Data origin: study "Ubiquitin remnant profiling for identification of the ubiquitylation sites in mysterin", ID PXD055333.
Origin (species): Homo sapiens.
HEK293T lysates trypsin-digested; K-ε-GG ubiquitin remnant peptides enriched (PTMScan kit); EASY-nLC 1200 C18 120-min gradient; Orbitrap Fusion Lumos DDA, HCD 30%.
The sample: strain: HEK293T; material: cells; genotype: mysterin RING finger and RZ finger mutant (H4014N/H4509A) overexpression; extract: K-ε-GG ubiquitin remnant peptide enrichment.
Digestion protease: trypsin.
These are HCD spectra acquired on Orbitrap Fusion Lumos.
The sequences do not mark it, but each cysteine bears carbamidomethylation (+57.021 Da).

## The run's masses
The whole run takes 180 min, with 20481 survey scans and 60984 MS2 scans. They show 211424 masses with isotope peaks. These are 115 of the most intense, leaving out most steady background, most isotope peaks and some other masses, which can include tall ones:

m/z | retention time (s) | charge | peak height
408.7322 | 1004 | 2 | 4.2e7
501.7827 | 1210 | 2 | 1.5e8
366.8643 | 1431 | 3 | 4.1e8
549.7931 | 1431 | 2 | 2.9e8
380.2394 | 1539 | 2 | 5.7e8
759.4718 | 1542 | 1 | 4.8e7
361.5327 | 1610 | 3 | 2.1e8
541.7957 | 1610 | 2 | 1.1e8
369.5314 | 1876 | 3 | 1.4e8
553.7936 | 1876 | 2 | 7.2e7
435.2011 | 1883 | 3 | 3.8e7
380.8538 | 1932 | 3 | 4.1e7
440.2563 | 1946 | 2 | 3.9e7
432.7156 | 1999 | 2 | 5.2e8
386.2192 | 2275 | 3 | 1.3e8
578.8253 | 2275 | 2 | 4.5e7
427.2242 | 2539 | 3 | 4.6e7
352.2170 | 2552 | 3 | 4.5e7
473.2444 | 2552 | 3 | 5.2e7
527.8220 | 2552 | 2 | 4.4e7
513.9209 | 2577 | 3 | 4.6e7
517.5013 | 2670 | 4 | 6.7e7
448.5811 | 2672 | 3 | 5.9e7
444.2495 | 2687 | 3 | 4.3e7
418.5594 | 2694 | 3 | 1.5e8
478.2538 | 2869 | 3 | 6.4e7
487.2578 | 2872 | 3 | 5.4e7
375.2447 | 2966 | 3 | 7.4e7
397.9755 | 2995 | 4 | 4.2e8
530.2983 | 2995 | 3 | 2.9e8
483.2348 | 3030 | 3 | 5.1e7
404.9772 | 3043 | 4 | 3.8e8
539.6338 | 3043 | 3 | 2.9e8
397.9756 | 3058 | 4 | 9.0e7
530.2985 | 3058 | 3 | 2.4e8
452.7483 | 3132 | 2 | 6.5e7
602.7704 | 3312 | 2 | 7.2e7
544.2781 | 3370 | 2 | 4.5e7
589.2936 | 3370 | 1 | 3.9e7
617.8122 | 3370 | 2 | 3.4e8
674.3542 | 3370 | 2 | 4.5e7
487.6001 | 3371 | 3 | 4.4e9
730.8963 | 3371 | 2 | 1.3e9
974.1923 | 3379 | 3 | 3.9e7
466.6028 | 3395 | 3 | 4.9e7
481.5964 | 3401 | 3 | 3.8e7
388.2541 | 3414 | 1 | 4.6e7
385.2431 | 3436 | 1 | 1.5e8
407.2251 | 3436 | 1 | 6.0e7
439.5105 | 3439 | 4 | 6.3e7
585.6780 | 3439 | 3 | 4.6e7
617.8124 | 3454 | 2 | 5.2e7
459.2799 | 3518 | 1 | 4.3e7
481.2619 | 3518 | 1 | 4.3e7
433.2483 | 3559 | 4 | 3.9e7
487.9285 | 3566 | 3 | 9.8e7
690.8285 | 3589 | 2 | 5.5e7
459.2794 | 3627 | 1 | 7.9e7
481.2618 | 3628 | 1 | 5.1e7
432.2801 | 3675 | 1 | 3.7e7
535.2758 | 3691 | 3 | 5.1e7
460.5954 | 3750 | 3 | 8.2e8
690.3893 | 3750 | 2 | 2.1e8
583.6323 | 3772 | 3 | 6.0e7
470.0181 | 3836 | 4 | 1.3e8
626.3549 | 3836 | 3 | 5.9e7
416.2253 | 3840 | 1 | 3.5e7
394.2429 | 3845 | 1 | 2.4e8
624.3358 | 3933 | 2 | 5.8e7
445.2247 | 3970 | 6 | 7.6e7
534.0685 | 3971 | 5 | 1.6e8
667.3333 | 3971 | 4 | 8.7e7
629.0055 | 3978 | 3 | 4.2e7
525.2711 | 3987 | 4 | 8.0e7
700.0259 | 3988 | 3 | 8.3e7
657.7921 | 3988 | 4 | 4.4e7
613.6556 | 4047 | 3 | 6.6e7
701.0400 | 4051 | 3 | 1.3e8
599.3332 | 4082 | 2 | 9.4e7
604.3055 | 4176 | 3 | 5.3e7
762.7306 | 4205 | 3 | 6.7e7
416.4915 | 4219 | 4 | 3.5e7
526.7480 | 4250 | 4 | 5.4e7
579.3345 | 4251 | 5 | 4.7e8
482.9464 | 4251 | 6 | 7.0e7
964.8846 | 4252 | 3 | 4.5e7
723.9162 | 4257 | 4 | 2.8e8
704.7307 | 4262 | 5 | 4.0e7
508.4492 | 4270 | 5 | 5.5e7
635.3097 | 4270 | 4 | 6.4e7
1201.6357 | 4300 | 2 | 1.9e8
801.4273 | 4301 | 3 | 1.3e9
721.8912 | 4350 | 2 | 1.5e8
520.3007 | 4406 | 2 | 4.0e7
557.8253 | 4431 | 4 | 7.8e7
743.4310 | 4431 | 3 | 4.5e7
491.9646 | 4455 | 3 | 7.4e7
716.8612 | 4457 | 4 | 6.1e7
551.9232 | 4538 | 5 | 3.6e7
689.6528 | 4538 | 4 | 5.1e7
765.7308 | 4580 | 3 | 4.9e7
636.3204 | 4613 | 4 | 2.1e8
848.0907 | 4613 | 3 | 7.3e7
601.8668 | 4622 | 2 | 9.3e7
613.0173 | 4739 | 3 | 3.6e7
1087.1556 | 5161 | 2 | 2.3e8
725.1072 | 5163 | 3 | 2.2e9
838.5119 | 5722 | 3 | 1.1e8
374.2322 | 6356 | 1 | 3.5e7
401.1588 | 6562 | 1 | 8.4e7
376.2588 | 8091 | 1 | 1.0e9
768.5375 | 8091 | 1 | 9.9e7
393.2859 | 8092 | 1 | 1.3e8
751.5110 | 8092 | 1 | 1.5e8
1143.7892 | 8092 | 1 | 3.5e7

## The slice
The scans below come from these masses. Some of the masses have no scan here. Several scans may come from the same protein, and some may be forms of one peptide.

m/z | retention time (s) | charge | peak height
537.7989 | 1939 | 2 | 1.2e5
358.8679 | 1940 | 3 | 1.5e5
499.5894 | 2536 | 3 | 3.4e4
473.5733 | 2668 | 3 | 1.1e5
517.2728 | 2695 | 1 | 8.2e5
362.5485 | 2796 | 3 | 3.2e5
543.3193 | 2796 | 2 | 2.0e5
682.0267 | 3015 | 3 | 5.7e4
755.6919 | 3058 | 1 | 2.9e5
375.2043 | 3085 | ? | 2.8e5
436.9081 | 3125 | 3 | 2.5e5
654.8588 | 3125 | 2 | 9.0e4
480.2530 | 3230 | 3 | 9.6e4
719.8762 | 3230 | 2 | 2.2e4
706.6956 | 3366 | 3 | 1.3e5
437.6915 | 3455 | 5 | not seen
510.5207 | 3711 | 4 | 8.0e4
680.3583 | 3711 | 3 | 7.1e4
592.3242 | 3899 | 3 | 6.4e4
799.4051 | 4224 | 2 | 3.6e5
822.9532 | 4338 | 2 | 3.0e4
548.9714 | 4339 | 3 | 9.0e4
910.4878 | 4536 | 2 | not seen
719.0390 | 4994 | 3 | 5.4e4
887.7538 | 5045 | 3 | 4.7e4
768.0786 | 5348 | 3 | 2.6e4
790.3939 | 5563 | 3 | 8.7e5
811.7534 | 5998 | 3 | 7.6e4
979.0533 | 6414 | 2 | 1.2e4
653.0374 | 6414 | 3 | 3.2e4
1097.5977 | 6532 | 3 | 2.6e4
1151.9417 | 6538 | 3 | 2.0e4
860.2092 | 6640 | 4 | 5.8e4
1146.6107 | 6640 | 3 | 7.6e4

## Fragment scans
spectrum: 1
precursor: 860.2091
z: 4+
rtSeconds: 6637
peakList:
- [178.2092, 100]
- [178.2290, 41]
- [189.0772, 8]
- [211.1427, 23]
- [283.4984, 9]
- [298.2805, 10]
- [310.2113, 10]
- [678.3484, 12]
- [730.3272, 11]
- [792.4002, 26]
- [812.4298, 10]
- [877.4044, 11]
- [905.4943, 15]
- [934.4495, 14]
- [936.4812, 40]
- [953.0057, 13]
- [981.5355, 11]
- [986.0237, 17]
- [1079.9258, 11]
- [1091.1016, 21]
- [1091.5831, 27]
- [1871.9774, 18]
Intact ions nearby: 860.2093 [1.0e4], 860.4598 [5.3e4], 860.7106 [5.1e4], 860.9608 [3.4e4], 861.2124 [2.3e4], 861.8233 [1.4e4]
Peak annotations:
ion	m/z
y(5)	678.3484
y(6)	792.4002
y(7)	905.4943
y(15)	1871.9774
y(15)²⁺	936.4812
y(16)²⁺	986.0237
y(18)²⁺	1091.1016
b(7)	877.4044
b(8)	934.4495
Interpretation: VMQEEIFGPILPIVPVK[+114.0429]NVDEAINFINER (0.90)

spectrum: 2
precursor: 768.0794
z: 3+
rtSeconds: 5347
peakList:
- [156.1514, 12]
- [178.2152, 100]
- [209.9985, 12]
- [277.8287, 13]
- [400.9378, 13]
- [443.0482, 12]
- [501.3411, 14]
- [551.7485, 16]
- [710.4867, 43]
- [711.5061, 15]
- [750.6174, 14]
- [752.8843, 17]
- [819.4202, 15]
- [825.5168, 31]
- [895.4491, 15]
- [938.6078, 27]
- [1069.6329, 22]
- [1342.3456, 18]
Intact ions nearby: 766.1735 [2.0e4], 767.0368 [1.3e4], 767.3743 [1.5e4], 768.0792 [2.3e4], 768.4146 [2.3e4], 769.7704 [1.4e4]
Peak annotations:
ion	m/z
y(6)	710.4867
y(7)	825.5168
y(8)	938.6078
y(9)	1069.6329
b(8)-H2O²⁺	551.7485
Interpretation: QQK[+114.0429]YTQNDLMIDPLIVLR (0.60)

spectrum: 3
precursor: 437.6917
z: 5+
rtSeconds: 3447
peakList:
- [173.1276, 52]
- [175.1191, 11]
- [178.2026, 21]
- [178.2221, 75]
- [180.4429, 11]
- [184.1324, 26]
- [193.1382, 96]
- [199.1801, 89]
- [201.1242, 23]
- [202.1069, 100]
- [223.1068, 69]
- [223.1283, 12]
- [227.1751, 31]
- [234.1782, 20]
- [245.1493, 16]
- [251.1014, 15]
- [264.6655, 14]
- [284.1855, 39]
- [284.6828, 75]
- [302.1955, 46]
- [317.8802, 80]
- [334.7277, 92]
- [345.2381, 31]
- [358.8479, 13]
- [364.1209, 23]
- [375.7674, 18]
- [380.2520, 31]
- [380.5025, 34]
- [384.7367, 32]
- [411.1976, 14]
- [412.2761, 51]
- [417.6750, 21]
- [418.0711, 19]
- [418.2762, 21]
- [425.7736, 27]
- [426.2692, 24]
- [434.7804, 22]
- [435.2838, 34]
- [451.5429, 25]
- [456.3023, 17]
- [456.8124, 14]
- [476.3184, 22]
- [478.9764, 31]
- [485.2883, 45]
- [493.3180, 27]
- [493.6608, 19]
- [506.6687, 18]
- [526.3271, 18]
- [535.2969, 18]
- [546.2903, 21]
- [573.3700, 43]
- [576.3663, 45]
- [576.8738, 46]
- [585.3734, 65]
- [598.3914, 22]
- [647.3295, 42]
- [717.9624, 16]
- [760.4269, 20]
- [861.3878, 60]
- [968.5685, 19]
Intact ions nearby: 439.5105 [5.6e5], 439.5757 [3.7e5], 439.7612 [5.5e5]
Peak annotations: no ion series assigned
Interpretation: no reliable match

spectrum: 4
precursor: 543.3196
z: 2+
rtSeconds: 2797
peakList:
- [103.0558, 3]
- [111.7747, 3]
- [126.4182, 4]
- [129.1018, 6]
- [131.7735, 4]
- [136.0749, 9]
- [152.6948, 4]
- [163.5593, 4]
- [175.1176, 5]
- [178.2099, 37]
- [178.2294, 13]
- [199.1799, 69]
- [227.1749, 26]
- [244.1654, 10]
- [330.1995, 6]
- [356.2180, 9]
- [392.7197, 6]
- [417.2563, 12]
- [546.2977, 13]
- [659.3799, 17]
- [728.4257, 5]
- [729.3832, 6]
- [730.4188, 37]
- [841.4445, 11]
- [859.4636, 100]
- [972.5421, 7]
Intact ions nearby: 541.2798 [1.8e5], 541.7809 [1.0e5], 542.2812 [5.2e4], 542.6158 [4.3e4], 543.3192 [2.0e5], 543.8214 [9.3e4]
Peak annotations:
ion	m/z
y(1)	175.1176
y(2)	417.2563
y(3)	546.2977
y(4)	659.3799
y(4)²⁺	330.1995
y(5)	730.4188
y(6)	859.4636
y(7)	972.5421
b(2)	227.1749
b(3)	356.2180
y(6)-H2O	841.4445
a(2)	199.1799
Interpretation: LIEALEK[+114.0429]R (0.99)

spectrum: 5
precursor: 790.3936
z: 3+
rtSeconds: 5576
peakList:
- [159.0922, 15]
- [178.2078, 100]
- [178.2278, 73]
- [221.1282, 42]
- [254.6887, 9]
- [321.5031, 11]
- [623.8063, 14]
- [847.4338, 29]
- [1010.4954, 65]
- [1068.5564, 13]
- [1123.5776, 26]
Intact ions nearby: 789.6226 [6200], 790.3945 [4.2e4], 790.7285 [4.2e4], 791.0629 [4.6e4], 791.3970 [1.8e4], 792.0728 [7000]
Peak annotations:
ion	m/z
y(7)	847.4338
y(8)	1010.4954
y(9)	1123.5776
b(9)²⁺	623.8063
a(2)	221.1282
W immonium	159.0922
Interpretation: TFGK[+114.0429]QQWQQLYDTLNAWK (0.60)

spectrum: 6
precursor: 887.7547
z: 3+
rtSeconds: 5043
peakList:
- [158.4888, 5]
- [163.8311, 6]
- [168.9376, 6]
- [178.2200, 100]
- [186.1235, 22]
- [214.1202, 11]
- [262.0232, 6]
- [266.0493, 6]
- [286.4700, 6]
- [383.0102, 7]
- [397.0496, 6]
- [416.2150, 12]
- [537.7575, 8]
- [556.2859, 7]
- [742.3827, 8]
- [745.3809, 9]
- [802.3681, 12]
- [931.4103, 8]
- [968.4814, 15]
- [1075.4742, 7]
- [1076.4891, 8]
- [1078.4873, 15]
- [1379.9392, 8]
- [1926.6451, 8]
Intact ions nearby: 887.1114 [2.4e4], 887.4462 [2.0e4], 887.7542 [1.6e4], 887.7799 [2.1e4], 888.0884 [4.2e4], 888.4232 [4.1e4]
Peak annotations:
ion	m/z
y(4)	416.2150
y(9)	802.3681
y(10)	931.4103
y(11)	1078.4873
y(17)²⁺	968.4814
b(2)	214.1202
a(2)	186.1235
Interpretation: NVADYYPEYK[+114.0429]LLFEGAGSNPGDK (0.90)

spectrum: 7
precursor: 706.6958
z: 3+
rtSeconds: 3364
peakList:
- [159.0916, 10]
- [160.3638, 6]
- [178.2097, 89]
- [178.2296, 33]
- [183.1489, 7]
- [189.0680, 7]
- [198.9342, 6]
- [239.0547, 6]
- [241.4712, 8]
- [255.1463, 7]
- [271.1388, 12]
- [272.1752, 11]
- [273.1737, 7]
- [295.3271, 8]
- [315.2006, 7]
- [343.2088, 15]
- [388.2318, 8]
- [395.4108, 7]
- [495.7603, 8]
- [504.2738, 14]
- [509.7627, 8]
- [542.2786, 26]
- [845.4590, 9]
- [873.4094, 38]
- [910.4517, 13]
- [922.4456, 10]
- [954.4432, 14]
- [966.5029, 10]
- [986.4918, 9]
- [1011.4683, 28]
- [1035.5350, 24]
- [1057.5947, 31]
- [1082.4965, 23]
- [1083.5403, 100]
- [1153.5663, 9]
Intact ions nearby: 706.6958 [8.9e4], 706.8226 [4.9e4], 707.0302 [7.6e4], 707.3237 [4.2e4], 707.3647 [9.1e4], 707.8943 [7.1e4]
Peak annotations:
ion	m/z
y(2)	272.1752
y(3)	343.2088
y(8)	873.4094
y(9)	986.4918
y(10)	1083.5403
y(10)²⁺	542.2786
y(16)²⁺	966.5029
b(6)	922.4456
b(7)	1035.5350
y(2)-NH3	255.1463
b(7)-NH3²⁺	509.7627
W immonium	159.0916
Interpretation: WLEK[+114.0429]NHIPITEQGDAPR (0.90)

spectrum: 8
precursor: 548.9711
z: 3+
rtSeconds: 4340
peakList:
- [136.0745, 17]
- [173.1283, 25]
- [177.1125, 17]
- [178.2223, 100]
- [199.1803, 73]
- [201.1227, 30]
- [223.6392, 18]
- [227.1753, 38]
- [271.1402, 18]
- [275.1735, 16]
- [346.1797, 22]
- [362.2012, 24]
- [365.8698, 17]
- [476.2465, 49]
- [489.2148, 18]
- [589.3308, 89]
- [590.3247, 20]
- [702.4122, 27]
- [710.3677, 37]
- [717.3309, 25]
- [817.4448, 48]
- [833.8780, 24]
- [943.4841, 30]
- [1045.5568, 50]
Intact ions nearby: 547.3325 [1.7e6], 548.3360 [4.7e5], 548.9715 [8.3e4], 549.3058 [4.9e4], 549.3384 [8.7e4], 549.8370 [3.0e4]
Peak annotations:
ion	m/z
y(3)	275.1735
y(4)	362.2012
y(5)	476.2465
y(6)	589.3308
y(7)	702.4122
y(8)	817.4448
y(10)	1045.5568
b(2)	227.1753
b(7)	943.4841
a(2)	199.1803
int(MK[+114.0429]D)	489.2148
Interpretation: ILMK[+114.0429]DIDILNSAGK (0.99)

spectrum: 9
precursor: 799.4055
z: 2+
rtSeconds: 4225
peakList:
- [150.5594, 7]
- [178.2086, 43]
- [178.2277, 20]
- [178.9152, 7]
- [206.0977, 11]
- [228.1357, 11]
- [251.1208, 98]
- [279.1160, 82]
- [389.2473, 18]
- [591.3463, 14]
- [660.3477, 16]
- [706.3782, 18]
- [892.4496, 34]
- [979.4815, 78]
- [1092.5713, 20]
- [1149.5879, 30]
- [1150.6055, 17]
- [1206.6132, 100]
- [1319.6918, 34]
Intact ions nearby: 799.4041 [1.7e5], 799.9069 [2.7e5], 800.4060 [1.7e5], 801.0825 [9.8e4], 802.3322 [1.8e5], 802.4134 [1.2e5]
Peak annotations:
ion	m/z
y(2)	389.2473
y(4)	591.3463
y(5)	706.3782
y(7)	979.4815
y(8)	1092.5713
y(9)	1149.5879
y(10)	1206.6132
y(11)	1319.6918
y(11)²⁺	660.3477
b(2)	279.1160
b(8)	892.4496
a(2)	251.1208
int(IGG)	228.1357
Interpretation: MFIGGLSWDTTK[+114.0429]K (0.65); alternatively MFIGGLSWDTTKK[+114.0429] (0.30)
Localization is not certain.

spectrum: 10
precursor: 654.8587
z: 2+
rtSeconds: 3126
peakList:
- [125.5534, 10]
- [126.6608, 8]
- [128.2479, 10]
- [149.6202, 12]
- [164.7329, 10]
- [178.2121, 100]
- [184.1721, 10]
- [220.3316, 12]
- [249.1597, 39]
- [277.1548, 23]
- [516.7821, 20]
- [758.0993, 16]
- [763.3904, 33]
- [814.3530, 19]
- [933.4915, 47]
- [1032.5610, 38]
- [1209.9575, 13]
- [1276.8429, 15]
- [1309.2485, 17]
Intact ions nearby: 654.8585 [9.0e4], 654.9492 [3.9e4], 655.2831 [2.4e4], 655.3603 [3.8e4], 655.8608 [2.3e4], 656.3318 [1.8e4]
Peak annotations:
ion	m/z
y(5)	763.3904
y(7)	933.4915
y(8)	1032.5610
y(8)²⁺	516.7821
b(2)	277.1548
a(2)	249.1597
Interpretation: IYVGLSK[+114.0429]MQR (0.90)

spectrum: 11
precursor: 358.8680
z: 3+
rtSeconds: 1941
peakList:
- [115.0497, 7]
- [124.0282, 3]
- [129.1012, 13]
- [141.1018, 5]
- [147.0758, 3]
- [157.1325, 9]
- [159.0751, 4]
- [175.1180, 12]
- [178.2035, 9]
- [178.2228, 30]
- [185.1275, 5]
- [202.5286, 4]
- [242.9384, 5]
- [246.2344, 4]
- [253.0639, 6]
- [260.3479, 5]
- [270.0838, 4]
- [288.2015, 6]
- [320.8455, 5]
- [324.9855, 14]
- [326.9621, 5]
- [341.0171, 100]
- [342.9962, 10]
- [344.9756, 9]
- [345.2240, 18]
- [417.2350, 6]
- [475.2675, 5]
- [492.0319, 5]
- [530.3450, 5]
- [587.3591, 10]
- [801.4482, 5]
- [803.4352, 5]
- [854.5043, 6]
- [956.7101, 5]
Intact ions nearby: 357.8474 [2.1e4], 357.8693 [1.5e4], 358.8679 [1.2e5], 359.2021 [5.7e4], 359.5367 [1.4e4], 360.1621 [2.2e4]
Peak annotations:
ion	m/z
y(1)	175.1180
y(2)	288.2015
y(3)	345.2240
y(4)	587.3591
y(6)	803.4352
b(2)	185.1275
a(2)	157.1325
Interpretation: LASSEK[+114.0429]GIR (0.99)

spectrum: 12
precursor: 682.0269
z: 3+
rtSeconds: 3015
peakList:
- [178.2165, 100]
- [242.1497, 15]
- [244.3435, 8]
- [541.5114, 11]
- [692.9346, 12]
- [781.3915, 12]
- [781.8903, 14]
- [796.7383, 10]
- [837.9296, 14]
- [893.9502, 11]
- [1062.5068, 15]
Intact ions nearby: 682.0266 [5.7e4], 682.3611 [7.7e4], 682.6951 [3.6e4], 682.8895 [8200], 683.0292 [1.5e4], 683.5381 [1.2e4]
Peak annotations:
ion	m/z
y(9)	1062.5068
y(12)²⁺	781.3915
y(13)²⁺	837.9296
b(2)	242.1497
y(12)²⁺ 13C	781.8903
Interpretation: LQQIK[+114.0429]EKPSGWSQICK (0.70); alternatively LQQIKEK[+114.0429]PSGWSQICK (0.15)
Localization is not certain.

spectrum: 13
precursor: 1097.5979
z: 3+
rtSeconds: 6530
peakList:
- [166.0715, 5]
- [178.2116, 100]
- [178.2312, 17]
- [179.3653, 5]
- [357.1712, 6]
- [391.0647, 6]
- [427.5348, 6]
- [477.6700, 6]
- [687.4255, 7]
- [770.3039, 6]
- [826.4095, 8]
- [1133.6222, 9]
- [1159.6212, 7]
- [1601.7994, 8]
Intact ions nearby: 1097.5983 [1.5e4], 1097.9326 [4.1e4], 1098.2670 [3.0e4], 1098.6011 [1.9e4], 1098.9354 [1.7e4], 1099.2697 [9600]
Peak annotations:
ion	m/z
y(6)	687.4255
y(13)	1601.7994
b(8)	826.4095
Interpretation: IPCVDAGLISPLVQLLNSK[+114.0429]DQEVLLQTGR (0.60)

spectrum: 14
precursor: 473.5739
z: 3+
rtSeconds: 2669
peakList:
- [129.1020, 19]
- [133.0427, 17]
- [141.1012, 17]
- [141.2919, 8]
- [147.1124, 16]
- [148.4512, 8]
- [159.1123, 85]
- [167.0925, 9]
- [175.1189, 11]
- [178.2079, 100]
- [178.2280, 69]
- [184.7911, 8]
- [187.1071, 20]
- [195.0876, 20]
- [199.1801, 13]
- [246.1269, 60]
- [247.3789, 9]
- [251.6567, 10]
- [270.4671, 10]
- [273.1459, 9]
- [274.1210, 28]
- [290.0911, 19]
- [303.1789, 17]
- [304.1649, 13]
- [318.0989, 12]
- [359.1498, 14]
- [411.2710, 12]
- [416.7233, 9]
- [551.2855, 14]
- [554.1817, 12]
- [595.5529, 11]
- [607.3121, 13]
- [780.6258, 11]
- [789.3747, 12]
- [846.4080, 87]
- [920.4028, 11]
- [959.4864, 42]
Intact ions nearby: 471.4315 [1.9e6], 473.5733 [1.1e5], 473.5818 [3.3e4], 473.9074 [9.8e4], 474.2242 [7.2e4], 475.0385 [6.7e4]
Peak annotations:
ion	m/z
y(1)	175.1189
y(2)	303.1789
y(5)	789.3747
y(6)	846.4080
y(7)	959.4864
b(2)	187.1071
a(2)	159.1123
C(cam) immonium	133.0427
Interpretation: SVCLIGDK[+114.0429]EQR (0.99)

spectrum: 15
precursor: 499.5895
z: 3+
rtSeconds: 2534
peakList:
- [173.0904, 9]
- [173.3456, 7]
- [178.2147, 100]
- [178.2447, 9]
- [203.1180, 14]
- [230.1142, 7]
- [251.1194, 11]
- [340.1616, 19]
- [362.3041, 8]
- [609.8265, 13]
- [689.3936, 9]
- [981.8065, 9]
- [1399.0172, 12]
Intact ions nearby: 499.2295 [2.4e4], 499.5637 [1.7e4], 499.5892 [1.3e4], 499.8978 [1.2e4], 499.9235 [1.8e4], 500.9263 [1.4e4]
Peak annotations:
ion	m/z
y(6)	689.3936
y(10)²⁺	609.8265
a(2)	251.1194
Interpretation: FMADTK[+114.0429]IADSKR (0.55)

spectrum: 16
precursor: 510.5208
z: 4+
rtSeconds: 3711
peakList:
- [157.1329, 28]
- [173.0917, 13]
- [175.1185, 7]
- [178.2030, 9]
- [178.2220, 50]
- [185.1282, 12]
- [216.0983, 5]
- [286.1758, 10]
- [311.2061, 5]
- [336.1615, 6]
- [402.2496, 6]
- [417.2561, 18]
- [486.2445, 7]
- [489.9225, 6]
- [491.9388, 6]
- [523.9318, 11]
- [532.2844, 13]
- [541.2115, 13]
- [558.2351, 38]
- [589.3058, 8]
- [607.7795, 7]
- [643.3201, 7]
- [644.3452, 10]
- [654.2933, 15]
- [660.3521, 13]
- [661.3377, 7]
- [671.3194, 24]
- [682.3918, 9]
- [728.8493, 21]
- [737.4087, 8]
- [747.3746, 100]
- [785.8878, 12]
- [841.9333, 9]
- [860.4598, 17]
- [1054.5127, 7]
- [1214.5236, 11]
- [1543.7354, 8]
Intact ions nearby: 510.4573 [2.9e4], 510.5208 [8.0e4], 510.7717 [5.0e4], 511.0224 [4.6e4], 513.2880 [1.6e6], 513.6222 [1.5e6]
Peak annotations:
ion	m/z
y(6)	682.3918
y(10)	1054.5127
y(11)	1214.5236
y(11)²⁺	607.7795
y(12)²⁺	728.8493
y(13)³⁺	523.9318
y(14)²⁺	841.9333
b(2)	185.1282
b(3)	286.1758
a(2)	157.1329
Interpretation: ALTALLK[+114.0429]CGAEDHVEAVK (0.90)

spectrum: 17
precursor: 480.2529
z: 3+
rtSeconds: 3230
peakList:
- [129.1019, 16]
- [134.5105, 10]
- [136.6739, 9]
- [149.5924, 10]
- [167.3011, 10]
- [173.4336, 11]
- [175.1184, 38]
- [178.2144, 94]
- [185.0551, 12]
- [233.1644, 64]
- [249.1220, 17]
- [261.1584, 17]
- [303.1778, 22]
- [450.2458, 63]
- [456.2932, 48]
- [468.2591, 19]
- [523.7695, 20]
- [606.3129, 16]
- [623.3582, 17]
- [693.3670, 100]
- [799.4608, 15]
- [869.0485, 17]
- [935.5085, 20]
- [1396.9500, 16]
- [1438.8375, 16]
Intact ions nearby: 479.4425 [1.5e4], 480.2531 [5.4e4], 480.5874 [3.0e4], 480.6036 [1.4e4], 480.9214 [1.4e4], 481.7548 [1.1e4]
Peak annotations:
ion	m/z
y(1)	175.1184
y(2)	303.1778
y(3)	450.2458
y(6)	693.3670
y(7)	935.5085
y(7)²⁺	468.2591
b(2)	261.1584
a(2)	233.1644
Interpretation: LFEGGK[+114.0429]GSVFQR (0.99)

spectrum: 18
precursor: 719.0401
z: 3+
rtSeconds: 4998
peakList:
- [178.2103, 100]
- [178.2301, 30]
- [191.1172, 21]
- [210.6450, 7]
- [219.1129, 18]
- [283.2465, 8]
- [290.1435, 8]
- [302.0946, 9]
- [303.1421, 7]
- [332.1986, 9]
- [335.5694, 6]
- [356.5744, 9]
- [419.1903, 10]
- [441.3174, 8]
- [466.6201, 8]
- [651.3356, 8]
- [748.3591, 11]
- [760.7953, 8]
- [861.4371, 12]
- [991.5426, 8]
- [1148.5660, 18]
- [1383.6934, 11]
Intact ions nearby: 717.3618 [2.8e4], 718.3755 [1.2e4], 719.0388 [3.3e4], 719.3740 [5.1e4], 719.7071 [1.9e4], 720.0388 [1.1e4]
Peak annotations:
ion	m/z
y(2)	290.1435
y(3)	419.1903
y(5)	748.3591
y(6)	861.4371
y(9)	1148.5660
b(2)	219.1129
b(3)	332.1986
a(2)	191.1172
Interpretation: AFIITINSFGTELSK[+114.0429]EDR (0.85)

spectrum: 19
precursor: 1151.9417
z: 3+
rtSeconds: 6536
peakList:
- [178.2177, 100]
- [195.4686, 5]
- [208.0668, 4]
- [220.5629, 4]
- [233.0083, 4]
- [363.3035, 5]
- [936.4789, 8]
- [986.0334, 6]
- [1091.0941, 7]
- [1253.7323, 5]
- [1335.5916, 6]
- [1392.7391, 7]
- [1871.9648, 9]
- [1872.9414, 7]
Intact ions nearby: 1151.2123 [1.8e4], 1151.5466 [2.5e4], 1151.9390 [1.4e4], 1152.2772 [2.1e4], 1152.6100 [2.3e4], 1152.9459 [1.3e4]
Relative to scan 1, the neutral mass is about 16.00 Da heavier. Shared peaks include that scan's y(15), y(15)²⁺, y(16)²⁺ and y(18)²⁺.
Peak annotations:
ion	m/z
y(15)	1871.9648
y(15)²⁺	936.4789
y(16)²⁺	986.0334
y(18)²⁺	1091.0941
Interpretation: VM[+15.9949]QEEIFGPILPIVPVK[+114.0429]NVDEAINFINER (0.60)

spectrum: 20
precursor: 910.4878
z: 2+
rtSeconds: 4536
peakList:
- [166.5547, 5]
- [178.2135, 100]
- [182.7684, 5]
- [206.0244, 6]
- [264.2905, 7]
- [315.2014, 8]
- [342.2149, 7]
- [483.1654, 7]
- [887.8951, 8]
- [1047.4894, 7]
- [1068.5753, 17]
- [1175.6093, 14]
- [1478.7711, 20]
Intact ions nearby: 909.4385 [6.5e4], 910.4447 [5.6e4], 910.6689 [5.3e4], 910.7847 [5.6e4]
Peak annotations:
ion	m/z
y(12)	1478.7711
b(2)	342.2149
b(8)	1068.5753
Interpretation: VK[+114.0429]ENQKNISNLQYK (0.60)

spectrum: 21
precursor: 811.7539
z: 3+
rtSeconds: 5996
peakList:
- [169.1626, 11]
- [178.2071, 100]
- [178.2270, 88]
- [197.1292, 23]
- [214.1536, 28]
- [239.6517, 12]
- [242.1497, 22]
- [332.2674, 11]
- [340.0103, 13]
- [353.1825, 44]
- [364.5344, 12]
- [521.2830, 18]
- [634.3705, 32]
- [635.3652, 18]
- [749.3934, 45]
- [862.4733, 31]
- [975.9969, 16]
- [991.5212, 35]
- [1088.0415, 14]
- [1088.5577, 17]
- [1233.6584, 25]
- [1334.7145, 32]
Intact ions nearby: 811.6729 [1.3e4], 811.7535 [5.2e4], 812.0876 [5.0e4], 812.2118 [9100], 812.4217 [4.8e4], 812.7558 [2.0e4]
Peak annotations:
ion	m/z
y(4)	521.2830
y(5)	634.3705
y(6)	749.3934
y(7)	862.4733
y(8)	991.5212
y(9)	1233.6584
y(10)	1334.7145
b(2)	242.1497
y(17)-NH3²⁺	1088.0415
b(3)-NH3	353.1825
a(2)	214.1536
Interpretation: QLQIDIDCLTK[+114.0429]EIDLFQAR (0.99)

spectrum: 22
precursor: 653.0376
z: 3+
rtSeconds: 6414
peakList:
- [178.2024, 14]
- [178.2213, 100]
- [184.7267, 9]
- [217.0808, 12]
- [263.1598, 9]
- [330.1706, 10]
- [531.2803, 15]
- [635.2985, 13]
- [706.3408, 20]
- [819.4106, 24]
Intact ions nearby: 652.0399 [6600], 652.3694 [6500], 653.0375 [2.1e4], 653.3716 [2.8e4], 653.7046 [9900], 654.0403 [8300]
Peak annotations:
ion	m/z
y(6)	635.2985
y(7)	706.3408
y(8)	819.4106
y(9)²⁺	531.2803
b(2)	217.0808
b(3)	330.1706
Interpretation: TDLLQVLLK[+114.0429]LAGSDTQK (0.90)

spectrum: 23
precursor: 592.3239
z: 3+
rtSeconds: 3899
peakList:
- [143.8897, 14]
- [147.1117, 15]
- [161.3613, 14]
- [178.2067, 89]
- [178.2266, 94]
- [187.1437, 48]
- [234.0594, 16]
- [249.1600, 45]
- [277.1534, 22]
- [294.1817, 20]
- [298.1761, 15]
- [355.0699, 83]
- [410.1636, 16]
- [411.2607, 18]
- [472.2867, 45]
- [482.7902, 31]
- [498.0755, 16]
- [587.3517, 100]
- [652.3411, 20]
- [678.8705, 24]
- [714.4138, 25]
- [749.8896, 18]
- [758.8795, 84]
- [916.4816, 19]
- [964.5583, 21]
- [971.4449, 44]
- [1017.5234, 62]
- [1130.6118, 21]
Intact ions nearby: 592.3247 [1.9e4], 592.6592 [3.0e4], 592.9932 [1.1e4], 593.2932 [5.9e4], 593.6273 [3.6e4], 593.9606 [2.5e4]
Peak annotations:
ion	m/z
y(1)	147.1117
y(4)	587.3517
y(4)²⁺	294.1817
y(7)	916.4816
y(8)	1017.5234
y(9)	1130.6118
b(2)	277.1534
y(3)-H2O	472.2867
a(2)	249.1600
int(PTV)	298.1761
int(PTVL)	411.2607
Interpretation: YIAPTVLTDVDPK[+114.0429]TK (0.85)

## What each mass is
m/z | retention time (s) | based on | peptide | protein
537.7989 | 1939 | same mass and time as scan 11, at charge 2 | LASSEK[+114.0429]GIR | RRP1B
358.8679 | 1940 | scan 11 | LASSEK[+114.0429]GIR | RRP1B
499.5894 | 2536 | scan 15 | FMADTK[+114.0429]IADSKR (uncertain) | FLOT2, if the peptide is right
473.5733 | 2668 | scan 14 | SVCLIGDK[+114.0429]EQR | SMARCA5
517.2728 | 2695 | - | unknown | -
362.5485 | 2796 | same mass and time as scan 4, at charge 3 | LIEALEK[+114.0429]R | KIF23
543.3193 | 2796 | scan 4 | LIEALEK[+114.0429]R | KIF23
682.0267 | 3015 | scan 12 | LQQIK[+114.0429]EKPSGWSQICK (site uncertain) | INTS2
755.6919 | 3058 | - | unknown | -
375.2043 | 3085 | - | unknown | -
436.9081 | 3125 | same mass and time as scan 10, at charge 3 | IYVGLSK[+114.0429]MQR | SMARCA5
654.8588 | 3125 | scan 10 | IYVGLSK[+114.0429]MQR | SMARCA5
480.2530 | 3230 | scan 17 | LFEGGK[+114.0429]GSVFQR | RAP1GDS1
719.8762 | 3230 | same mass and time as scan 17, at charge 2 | LFEGGK[+114.0429]GSVFQR | RAP1GDS1
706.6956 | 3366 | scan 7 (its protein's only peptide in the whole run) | WLEK[+114.0429]NHIPITEQGDAPR | GEMIN6 (rests on one peptide)
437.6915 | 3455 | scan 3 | unknown | -
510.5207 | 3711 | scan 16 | ALTALLK[+114.0429]CGAEDHVEAVK | AARSD1
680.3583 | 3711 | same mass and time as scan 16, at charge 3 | ALTALLK[+114.0429]CGAEDHVEAVK | AARSD1
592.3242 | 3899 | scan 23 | YIAPTVLTDVDPK[+114.0429]TK | ALDH3A2
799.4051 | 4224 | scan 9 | MFIGGLSWDTTK[+114.0429]K (site uncertain) | HNRNPD
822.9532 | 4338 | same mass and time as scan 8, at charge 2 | ILMK[+114.0429]DIDILNSAGK | SMARCA5
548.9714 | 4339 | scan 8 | ILMK[+114.0429]DIDILNSAGK | SMARCA5
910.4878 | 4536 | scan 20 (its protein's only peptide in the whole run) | VK[+114.0429]ENQKNISNLQYK (uncertain) | NEBL, if the peptide is right (rests on one peptide)
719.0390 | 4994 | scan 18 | AFIITINSFGTELSK[+114.0429]EDR | ATP6V0D1 (or a close relative)
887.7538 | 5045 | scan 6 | NVADYYPEYK[+114.0429]LLFEGAGSNPGDK | ATP6V0D1
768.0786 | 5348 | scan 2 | QQK[+114.0429]YTQNDLMIDPLIVLR (uncertain) | INTS2, if the peptide is right
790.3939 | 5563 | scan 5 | TFGK[+114.0429]QQWQQLYDTLNAWK (uncertain) | EIF3M, if the peptide is right
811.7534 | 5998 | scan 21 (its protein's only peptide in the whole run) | QLQIDIDCLTK[+114.0429]EIDLFQAR | TAB2 (rests on one peptide)
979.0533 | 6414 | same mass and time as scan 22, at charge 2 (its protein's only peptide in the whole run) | TDLLQVLLK[+114.0429]LAGSDTQK | TTC12 (rests on one peptide)
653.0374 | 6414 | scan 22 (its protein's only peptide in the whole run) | TDLLQVLLK[+114.0429]LAGSDTQK | TTC12 (rests on one peptide)
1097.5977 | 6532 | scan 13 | IPCVDAGLISPLVQLLNSK[+114.0429]DQEVLLQTGR (uncertain) | RAP1GDS1, if the peptide is right
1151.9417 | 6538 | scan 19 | VM[+15.9949]QEEIFGPILPIVPVK[+114.0429]NVDEAINFINER (uncertain) | ALDH3A2, if the peptide is right
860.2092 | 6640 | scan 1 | VMQEEIFGPILPIVPVK[+114.0429]NVDEAINFINER | ALDH3A2
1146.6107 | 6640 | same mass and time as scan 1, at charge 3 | VMQEEIFGPILPIVPVK[+114.0429]NVDEAINFINER | ALDH3A2

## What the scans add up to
- Scans 1 and 23: 2 peptides of Aldehyde dehydrogenase family 3 member A2 (ALDH3A2, P51648). These scans cover residues 312-355 of its 485 residues. Scan 19 may belong here too.
- Scans 6 and 18: 2 peptides of V-type proton ATPase subunit d 1 (ATP6V0D1, P61421). These scans cover residues 220-237 and 266-288 of its 351 residues. 1 of the peptides could also come from a close relative.
- Scans 8, 10 and 14: 3 peptides of SWI/SNF-related matrix-associated actin-dependent regulator of chromatin subfamily A member 5 (SMARCA5, O60264). These scans cover residues 257-267, 412-421 and 427-440 of its 1052 residues.